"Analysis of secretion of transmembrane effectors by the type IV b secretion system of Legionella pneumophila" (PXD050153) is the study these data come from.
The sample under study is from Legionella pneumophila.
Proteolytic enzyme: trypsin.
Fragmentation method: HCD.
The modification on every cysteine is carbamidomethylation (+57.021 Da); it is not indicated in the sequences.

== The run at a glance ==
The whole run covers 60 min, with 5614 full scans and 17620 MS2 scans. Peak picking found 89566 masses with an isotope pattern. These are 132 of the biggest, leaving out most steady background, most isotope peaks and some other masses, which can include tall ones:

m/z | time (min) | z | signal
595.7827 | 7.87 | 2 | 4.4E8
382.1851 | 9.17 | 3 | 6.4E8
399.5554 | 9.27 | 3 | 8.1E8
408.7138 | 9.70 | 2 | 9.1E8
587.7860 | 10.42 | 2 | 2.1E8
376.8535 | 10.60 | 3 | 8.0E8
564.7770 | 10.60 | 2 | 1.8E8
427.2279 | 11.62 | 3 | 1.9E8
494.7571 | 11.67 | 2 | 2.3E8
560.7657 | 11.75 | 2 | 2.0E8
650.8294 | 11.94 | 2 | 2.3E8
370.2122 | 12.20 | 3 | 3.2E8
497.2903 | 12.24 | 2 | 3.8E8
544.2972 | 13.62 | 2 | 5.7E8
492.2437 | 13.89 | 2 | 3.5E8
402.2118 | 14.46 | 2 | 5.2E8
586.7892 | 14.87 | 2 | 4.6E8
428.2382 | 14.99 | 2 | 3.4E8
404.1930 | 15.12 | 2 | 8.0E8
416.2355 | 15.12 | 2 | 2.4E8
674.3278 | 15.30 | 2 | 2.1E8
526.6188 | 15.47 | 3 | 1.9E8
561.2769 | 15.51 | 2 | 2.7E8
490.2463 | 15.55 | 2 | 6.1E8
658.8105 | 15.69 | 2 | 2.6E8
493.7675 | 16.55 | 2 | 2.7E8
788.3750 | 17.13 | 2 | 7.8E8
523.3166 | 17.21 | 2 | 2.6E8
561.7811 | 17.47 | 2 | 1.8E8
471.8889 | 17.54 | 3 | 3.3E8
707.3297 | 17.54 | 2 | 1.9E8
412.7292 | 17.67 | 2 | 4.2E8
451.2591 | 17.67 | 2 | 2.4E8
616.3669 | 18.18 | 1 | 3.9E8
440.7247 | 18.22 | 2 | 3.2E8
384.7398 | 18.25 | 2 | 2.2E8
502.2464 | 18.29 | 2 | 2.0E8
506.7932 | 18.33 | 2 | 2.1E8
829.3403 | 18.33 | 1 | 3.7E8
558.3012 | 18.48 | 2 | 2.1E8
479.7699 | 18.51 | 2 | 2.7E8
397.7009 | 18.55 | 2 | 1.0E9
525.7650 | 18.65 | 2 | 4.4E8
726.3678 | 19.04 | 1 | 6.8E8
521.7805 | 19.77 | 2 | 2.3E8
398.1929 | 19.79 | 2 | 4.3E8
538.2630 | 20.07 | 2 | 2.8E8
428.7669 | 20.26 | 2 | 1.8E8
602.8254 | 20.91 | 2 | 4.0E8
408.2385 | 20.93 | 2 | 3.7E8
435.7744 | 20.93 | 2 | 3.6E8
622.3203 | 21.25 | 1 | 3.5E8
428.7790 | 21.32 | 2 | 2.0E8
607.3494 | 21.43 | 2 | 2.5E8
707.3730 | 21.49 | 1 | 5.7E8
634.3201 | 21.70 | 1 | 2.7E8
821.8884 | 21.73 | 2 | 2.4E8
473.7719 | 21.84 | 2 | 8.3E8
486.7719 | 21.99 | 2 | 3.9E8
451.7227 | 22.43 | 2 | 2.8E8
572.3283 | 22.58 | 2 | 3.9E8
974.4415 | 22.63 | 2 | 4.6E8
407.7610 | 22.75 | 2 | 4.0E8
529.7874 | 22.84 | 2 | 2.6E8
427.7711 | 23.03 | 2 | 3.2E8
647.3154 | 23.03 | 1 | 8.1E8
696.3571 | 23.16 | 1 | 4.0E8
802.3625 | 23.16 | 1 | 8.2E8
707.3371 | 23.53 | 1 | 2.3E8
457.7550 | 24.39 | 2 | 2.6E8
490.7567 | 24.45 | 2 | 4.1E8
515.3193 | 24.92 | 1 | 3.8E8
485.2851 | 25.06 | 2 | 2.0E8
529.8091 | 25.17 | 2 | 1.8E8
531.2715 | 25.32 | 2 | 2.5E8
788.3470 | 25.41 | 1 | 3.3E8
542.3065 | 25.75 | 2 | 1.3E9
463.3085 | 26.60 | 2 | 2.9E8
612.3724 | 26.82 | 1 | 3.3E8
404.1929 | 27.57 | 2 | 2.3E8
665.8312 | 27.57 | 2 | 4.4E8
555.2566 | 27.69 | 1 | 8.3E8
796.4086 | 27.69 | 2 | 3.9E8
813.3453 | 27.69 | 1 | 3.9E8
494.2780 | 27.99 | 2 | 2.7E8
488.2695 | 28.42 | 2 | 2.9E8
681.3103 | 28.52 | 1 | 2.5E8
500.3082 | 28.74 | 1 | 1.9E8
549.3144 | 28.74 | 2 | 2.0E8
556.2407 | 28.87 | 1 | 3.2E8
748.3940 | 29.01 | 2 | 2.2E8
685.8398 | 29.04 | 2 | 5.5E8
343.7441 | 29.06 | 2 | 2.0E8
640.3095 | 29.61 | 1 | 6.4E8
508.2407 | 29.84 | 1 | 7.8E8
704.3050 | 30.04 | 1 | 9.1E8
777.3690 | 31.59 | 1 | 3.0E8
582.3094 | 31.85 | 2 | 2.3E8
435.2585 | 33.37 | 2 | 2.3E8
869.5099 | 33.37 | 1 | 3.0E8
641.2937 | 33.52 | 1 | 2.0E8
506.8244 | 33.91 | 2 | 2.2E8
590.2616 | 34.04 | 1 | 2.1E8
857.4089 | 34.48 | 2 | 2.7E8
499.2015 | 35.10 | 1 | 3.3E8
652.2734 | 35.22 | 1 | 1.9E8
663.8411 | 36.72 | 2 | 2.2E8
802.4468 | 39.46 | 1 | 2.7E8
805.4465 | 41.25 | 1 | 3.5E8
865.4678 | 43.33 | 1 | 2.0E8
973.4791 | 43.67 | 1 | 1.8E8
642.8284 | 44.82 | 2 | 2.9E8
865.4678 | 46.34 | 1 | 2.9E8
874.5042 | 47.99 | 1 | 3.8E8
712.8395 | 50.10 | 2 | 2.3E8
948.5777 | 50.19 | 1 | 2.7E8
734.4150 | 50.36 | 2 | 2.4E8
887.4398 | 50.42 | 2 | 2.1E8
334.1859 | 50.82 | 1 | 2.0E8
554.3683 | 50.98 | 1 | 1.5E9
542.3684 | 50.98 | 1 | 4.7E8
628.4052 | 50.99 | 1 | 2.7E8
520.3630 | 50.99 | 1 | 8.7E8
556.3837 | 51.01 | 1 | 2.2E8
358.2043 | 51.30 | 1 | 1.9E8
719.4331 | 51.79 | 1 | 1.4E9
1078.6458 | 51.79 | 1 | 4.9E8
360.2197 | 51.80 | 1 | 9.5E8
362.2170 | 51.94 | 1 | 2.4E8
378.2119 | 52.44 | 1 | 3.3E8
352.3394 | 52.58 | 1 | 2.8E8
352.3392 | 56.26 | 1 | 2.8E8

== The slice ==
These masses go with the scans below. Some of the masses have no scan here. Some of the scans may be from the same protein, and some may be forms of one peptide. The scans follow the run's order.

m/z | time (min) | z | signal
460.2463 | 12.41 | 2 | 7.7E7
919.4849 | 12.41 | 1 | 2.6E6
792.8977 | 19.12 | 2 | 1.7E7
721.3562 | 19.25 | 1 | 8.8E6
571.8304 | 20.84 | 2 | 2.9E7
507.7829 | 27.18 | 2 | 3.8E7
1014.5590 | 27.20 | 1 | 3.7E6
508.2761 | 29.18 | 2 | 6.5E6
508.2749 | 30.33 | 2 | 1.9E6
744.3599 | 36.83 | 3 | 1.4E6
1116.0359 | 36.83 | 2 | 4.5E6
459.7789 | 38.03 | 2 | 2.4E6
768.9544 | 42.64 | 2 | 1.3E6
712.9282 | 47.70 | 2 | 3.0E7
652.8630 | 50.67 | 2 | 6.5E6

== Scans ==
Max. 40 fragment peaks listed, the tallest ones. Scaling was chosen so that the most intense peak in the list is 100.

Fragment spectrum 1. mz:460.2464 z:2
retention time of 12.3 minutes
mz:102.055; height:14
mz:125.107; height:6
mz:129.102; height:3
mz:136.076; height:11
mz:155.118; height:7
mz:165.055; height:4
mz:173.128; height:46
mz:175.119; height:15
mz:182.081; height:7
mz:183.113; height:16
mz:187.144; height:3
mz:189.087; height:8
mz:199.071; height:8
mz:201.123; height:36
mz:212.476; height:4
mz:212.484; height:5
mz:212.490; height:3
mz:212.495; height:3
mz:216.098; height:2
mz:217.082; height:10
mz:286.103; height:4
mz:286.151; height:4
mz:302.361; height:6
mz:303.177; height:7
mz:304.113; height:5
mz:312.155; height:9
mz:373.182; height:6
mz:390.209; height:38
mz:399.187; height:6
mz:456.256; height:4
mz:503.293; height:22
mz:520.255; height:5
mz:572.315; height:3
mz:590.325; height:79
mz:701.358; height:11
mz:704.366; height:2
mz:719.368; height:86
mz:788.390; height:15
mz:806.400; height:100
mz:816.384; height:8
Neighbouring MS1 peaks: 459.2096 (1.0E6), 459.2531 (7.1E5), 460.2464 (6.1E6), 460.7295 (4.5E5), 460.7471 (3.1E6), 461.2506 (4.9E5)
Ions assigned: 175.119 y1, 303.177 y2, 390.209 y3, 503.293 y4, 590.325 y5, 719.368 y6, 806.400 y7, 201.123 b2, 286.151 y2-NH3, 373.182 y3-NH3, 572.315 y5-H2O, 701.358 y6-H2O, 788.390 y7-H2O, 183.113 b2-H2O, 312.155 b3-H2O, 399.187 b4-H2O, 173.128 a2, 189.087 internal SE-CO, 199.071 internal SE-H2O, 216.098 internal SQ, 217.082 internal SE, 286.103 internal SES-H2O, 304.113 internal SES, 102.055 immonium E
Sequence: LSESLSQR (99%)
Source protein: ATP synthase subunit delta (atpH, Q5ZR98)

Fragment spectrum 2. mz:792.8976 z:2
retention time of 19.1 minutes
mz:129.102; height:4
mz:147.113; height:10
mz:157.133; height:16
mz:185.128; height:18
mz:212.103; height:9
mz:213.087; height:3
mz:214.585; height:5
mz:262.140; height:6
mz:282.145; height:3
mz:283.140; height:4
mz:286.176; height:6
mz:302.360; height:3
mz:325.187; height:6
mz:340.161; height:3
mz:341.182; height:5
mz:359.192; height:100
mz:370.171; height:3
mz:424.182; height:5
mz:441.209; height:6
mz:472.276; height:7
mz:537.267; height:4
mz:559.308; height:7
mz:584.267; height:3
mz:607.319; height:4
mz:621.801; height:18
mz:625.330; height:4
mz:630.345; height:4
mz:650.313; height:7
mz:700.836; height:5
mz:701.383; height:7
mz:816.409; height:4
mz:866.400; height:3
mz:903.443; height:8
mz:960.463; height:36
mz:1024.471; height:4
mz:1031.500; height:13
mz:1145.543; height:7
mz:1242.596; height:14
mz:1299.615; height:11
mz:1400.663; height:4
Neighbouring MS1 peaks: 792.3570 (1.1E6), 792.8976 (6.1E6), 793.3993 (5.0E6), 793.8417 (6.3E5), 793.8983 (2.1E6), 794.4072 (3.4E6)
Ions assigned: 147.113 y1, 262.140 y2, 359.192 y3, 472.276 y4, 559.308 y5, 630.345 y6, 701.383 y7, 816.409 y8, 903.443 y9, 960.463 y10, 1031.500 y11, 1145.543 y12, 1242.596 y13, 621.801 y13++, 1299.615 y14, 650.313 y14++, 1400.663 y15, 700.836 y15++, 185.128 b2, 286.176 b3, 625.330 b7, 129.102 y1-H2O, 341.182 y3-H2O, 325.187 b4-H2O, 537.267 b6-NH3, 607.319 b7-H2O, 866.400 b10-H2O, 157.133 a2, 212.103 internal PN, 213.087 internal PD, 283.140 internal PNA, 340.161 internal GPNA, 370.171 internal TGPN
Sequence: ALTGPNAGSDAASIPDK (99%)
Source protein: Acyl-coenzyme A dehydrogenase (JBK99_01050, A0AAN5PXL8)

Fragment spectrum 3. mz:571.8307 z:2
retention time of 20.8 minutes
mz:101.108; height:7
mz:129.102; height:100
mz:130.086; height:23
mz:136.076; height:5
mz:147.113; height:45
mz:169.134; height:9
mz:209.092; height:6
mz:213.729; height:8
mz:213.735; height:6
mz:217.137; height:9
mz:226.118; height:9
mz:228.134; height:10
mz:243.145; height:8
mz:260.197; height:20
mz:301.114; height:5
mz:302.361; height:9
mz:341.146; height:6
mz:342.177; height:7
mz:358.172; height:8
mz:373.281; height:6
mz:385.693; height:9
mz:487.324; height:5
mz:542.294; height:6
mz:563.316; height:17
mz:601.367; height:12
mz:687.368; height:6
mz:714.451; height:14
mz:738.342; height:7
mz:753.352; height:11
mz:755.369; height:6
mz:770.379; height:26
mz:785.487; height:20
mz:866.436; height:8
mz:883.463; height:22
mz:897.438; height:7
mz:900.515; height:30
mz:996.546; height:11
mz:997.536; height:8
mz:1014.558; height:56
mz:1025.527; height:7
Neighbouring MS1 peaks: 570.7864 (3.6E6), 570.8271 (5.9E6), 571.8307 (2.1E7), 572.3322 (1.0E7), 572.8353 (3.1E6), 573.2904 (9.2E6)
Ions assigned: 147.113 y1, 260.197 y2, 373.281 y3, 487.324 y4, 601.367 y5, 714.451 y6, 785.487 y7, 900.515 y8, 1014.558 y9, 243.145 b2, 358.172 b3, 542.294 b5, 770.379 b7, 385.693 b7++, 883.463 b8, 996.546 b9, 129.102 y1-H2O, 130.086 y1-NH3, 997.536 y9-NH3, 226.118 b2-NH3, 341.146 b3-NH3, 753.352 b7-NH3, 866.436 b8-NH3, 101.108 a1, 563.316 precursor-NH3++, 228.134 internal LN, 301.114 internal NDA, 342.177 internal LNN
Sequence: KNDALNNLIK (99%)
Source protein: ATP synthase subunit delta (atpH, Q5ZR98)

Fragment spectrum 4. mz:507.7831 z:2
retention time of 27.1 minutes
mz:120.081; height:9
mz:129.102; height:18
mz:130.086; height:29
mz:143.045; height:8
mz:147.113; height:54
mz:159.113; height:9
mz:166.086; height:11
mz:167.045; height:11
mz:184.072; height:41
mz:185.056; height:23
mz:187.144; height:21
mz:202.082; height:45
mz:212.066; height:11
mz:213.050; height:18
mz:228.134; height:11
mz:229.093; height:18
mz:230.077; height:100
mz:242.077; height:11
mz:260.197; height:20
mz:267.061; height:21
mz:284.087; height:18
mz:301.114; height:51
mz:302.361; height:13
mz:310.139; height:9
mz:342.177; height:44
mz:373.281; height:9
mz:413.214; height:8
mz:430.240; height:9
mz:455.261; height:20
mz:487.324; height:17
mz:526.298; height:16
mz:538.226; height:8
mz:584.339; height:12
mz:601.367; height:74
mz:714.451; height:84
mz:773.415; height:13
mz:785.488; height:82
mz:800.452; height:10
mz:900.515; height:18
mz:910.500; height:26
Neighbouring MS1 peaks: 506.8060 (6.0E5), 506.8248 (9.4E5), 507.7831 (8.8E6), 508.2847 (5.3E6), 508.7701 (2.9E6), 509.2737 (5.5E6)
Relative to scan 3, this peptide measures about 128.10 Da lighter. Shared peaks include that scan's y1, y2, y3, y4, y5, y6, y7 and y8. Moved by the same mass: scan 3's b3 to 230.077 (b2 here).
Ions assigned: 147.113 y1, 260.197 y2, 373.281 y3, 487.324 y4, 601.367 y5, 714.451 y6, 785.488 y7, 900.515 y8, 230.077 b2, 301.114 b3, 129.102 y1-H2O, 130.086 y1-NH3, 584.339 y5-NH3, 212.066 b2-H2O, 213.050 b2-NH3, 284.087 b3-NH3, 202.082 a2, 228.134 internal LN, 229.093 internal NN, 342.177 internal LNN, 413.214 internal ALNN, 455.261 internal LNNL
Sequence: NDALNNLIK (99%)
Source protein: ATP synthase subunit delta (atpH, Q5ZR98)

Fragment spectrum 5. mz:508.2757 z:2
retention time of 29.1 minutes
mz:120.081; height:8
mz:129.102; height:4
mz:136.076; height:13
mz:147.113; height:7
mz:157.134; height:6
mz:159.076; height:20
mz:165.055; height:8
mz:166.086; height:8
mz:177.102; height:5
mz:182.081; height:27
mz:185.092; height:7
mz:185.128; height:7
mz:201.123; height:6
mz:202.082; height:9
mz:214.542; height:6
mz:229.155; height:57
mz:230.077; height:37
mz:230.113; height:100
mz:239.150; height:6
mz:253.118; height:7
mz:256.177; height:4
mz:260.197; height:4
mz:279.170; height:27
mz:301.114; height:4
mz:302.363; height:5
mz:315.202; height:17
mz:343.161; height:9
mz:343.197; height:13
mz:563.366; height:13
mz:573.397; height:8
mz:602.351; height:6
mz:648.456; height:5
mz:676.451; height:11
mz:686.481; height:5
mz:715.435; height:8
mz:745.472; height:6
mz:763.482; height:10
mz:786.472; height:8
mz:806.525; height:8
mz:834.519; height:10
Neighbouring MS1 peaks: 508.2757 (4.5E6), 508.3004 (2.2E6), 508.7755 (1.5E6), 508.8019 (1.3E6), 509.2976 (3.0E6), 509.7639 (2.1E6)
Relative to scan 4, the neutral mass is about 0.99 Da heavier. Shared peaks include scan 4's b2, b3, y1 and y2. Shifted by that mass: scan 4's y5 to 602.351, y6 to 715.435, y7 to 786.472.
Ions assigned: 147.113 y1, 260.197 y2, 602.351 y5, 715.435 y6, 786.472 y7, 230.077 b2, 301.114 b3, 129.102 y1-H2O, 202.082 a2
Sequence: NDALN(deam)NLIK (50%); or NDALNN(deam)LIK (45%)
Positional isomers that this scan does not fully resolve.
Source protein: ATP synthase subunit delta (atpH, Q5ZR98)

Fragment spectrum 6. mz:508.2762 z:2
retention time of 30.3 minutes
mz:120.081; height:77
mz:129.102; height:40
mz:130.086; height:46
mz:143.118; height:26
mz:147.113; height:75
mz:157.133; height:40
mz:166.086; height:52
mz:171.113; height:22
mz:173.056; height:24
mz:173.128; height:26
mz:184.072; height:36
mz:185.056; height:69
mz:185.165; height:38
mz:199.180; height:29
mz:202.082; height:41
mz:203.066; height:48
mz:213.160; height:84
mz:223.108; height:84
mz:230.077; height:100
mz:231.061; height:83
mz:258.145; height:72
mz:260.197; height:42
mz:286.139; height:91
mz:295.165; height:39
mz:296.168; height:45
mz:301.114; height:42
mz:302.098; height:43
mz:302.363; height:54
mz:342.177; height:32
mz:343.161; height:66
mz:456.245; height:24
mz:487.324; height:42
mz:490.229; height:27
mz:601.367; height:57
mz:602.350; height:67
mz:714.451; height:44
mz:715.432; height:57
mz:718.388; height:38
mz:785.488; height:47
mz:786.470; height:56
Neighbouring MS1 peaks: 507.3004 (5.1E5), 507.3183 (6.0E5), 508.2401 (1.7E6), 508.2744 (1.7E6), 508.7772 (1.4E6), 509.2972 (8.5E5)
Compared with scan 4, this peptide measures about 0.99 Da heavier. The peaks in common include scan 4's b2, b3, y1, y2 and y4. Moved by the same mass: that scan's y5 to 602.350, y6 to 715.432, y7 to 786.470.
Ions assigned: 147.113 y1, 260.197 y2, 487.324 y4, 602.350 y5, 715.432 y6, 786.470 y7, 230.077 b2, 301.114 b3, 129.102 y1-H2O, 130.086 y1-NH3, 202.082 a2, 343.161 internal LN(deam)N, 456.245 internal LN(deam)NL
Sequence: NDALN(deam)NLIK (55%); or N(deam)DALNNLIK (35%)
Positional isomers that this scan does not fully resolve.
Source protein: ATP synthase subunit delta (atpH, Q5ZR98)

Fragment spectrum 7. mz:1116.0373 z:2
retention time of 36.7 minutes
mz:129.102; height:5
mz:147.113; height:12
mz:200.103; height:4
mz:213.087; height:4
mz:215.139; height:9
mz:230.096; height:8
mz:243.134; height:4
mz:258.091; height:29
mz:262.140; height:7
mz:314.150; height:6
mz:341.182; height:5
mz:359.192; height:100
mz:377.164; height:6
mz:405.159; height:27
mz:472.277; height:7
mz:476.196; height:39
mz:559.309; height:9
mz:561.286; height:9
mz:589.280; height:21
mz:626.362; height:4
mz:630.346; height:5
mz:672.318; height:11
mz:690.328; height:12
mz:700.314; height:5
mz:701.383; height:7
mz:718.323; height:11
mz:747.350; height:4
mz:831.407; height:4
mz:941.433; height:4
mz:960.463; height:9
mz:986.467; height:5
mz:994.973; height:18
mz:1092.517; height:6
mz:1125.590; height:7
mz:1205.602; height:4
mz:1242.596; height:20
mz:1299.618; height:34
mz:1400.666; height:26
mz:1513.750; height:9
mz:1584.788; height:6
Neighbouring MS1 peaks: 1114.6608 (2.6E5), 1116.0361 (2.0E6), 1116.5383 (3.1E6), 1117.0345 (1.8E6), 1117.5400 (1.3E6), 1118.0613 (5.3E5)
Relative to scan 2, this peptide measures about 646.28 Da heavier. Recurring here: scan 2's y4, y5, y6, y7, y10, y13, y14 and y15. Shifted by that mass: scan 2's b2 to 831.407 (b7 here).
Ions assigned: 147.113 y1, 262.140 y2, 359.192 y3, 472.277 y4, 559.309 y5, 630.346 y6, 701.383 y7, 960.463 y10, 1242.596 y13, 1299.618 y14, 1400.666 y15, 1513.750 y16, 1584.788 y17, 994.973 y20++, 243.134 b2, 718.323 b6, 831.407 b7, 129.102 y1-H2O, 341.182 y3-H2O, 986.467 y20-NH3++, 700.314 b6-H2O, 215.139 a2, 690.328 a6, 213.087 internal PD, 230.096 internal PC-CO, 258.091 internal PC, 405.159 internal PCF, 476.196 internal PCFA, 589.280 internal PCFAL
Sequence: EIPCFALTGPNAGSDAASIPDK (99%)
Source protein: Acyl-coenzyme A dehydrogenase (JBK99_01050, A0AAN5PXL8)

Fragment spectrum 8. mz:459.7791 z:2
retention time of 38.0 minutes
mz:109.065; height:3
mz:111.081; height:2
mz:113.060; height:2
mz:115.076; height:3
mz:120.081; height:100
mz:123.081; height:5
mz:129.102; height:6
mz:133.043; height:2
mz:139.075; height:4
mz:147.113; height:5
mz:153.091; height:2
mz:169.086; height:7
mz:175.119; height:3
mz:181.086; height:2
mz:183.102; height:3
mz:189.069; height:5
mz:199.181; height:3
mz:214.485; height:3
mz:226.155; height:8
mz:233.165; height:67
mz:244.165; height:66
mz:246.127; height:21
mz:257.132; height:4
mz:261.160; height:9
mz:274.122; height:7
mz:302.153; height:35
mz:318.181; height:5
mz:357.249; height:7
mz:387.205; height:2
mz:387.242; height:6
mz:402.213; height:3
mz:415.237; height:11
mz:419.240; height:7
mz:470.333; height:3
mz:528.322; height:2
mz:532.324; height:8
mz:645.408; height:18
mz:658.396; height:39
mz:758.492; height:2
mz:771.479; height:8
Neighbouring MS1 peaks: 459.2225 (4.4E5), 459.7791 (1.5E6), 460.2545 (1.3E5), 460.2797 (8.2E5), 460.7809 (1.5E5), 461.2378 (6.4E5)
Ions assigned: 147.113 y1, 244.165 y2, 357.249 y3, 470.333 y4, 658.396 y6, 771.479 y7, 261.160 b2, 318.181 b3, 129.102 y1-H2O, 226.155 y2-H2O, 233.165 a2, 189.069 internal GM, 302.153 internal LGM, 415.237 internal LGMI, 120.081 immonium F
Sequence: FLGMIIPK (99%)
Source protein: Acyl-coenzyme A dehydrogenase (JBK99_01050, A0AAN5PXL8)

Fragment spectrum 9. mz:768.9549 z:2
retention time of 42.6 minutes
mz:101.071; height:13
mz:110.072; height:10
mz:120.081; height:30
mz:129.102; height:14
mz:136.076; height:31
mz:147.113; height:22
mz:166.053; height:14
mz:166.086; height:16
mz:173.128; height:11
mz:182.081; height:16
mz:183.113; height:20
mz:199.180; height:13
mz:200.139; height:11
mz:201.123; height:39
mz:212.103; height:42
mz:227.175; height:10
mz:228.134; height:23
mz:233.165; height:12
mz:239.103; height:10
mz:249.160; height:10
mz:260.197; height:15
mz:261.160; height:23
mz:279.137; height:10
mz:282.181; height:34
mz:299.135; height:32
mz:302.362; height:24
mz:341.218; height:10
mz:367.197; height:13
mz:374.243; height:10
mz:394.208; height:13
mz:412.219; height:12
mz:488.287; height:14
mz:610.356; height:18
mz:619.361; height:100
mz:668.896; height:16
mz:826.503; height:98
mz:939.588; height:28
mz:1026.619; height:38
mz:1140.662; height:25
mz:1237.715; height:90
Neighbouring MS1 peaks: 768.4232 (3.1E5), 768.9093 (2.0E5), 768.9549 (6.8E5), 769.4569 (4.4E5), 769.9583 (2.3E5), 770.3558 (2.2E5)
Ions assigned: 147.113 y1, 260.197 y2, 826.503 y8, 939.588 y9, 1026.619 y10, 1140.662 y11, 1237.715 y12, 619.361 y12++, 668.896 y13++, 201.123 b2, 129.102 y1-H2O, 610.356 y12-H2O++, 183.113 b2-H2O, 282.181 b3-H2O, 173.128 a2, 199.180 internal LL-CO, 212.103 internal PN, 227.175 internal LL, 299.135 internal PNS, 412.219 internal PNSL
Sequence: ISVPNSLGPGELLLK (99%)
Source protein: Acyl-coenzyme A dehydrogenase (JBK99_01050, A0AAN5PXL8)

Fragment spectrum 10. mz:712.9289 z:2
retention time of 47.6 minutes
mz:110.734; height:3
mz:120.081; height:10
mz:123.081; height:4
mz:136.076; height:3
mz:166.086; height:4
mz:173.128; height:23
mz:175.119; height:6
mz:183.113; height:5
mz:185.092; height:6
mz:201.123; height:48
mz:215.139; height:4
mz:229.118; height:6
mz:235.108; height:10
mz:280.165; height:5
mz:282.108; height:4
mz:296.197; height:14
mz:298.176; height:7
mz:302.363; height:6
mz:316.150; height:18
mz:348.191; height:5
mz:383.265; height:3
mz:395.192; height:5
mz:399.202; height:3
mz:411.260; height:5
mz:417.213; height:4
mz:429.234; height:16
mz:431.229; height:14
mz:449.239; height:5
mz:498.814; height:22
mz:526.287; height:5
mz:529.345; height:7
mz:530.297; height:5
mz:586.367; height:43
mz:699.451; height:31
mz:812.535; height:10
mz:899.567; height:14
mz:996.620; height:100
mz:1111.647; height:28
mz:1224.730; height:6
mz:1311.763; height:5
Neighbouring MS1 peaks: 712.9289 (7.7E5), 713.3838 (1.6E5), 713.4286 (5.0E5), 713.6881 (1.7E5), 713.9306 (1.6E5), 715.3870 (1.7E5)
Ions assigned: 175.119 y1, 529.345 y5, 586.367 y6, 699.451 y7, 812.535 y8, 899.567 y9, 996.620 y10, 498.814 y10++, 1111.647 y11, 1224.730 y12, 1311.763 y13, 201.123 b2, 429.234 b4, 526.287 b5, 183.113 b2-H2O, 296.197 b3-H2O, 173.128 a2, 185.092 internal PS, 229.118 internal ID, 280.165 internal PSL-H2O, 298.176 internal PSL, 316.150 internal SID, 411.260 internal PSLL
Sequence: ISIDPSLLGGALIR (99%)
Source protein: ATP synthase subunit delta (atpH, Q5ZR98)

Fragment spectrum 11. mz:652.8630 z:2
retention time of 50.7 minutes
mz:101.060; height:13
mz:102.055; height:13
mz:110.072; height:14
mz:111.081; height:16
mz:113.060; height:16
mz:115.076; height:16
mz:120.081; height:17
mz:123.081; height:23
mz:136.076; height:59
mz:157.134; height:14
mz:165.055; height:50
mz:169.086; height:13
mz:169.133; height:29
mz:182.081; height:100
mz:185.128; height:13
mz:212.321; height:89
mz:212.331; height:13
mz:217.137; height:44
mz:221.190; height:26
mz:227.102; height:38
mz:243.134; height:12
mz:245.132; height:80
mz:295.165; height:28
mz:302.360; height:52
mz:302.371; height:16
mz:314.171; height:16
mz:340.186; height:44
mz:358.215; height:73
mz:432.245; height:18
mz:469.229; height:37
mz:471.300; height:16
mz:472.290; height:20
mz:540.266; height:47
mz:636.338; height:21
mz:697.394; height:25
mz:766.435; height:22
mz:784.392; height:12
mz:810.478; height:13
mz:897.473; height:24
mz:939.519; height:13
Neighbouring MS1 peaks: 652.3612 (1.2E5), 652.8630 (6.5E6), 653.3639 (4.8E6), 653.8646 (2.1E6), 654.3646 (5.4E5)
Ions assigned: 182.081 y1, 295.165 y2, 245.132 b2, 358.215 b3, 471.300 b4, 697.394 b6, 810.478 b7, 939.519 b8, 217.137 a2, 314.171 internal IEA, 340.186 internal LPE, 469.229 internal PEIE, 540.266 internal PEIEA, 102.055 immonium E, 136.076 immonium Y
Sequence: LMLLPEIEALY (99%)
Source protein: ATP synthase subunit delta (atpH, Q5ZR98)

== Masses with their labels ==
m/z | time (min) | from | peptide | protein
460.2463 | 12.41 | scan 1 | LSESLSQR | atpH
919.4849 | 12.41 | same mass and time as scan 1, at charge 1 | LSESLSQR | atpH
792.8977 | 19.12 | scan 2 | ALTGPNAGSDAASIPDK | Acyl-coenzyme A dehydrogenase (A0AAN5PXL8)
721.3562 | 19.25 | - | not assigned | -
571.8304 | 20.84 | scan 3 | KNDALNNLIK | atpH
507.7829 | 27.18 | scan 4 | NDALNNLIK | atpH
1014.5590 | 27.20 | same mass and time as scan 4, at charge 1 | NDALNNLIK | atpH
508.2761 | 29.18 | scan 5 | NDALN(deam)NLIK (site uncertain) | atpH
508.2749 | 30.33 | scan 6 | NDALN(deam)NLIK (site uncertain) | atpH
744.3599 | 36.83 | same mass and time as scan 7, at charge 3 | EIPCFALTGPNAGSDAASIPDK | Acyl-coenzyme A dehydrogenase (A0AAN5PXL8)
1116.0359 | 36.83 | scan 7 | EIPCFALTGPNAGSDAASIPDK | Acyl-coenzyme A dehydrogenase (A0AAN5PXL8)
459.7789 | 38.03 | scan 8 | FLGMIIPK | Acyl-coenzyme A dehydrogenase (A0AAN5PXL8)
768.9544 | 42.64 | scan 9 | ISVPNSLGPGELLLK | Acyl-coenzyme A dehydrogenase (A0AAN5PXL8)
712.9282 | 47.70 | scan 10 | ISIDPSLLGGALIR | atpH
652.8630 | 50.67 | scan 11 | LMLLPEIEALY | atpH

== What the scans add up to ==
- Scans 1, 3, 4, 5, 6, 10 and 11: 5 peptides of ATP synthase subunit delta (atpH, Q5ZR98). These scans cover residues 72-81, 89-99, 128-135 and 144-157 of its 180 residues.
- Scans 2, 7, 8 and 9: 4 peptides of Acyl-coenzyme A dehydrogenase (JBK99_01050, A0AAN5PXL8). These scans cover residues 168-175, 205-219 and 238-259 of its 828 residues.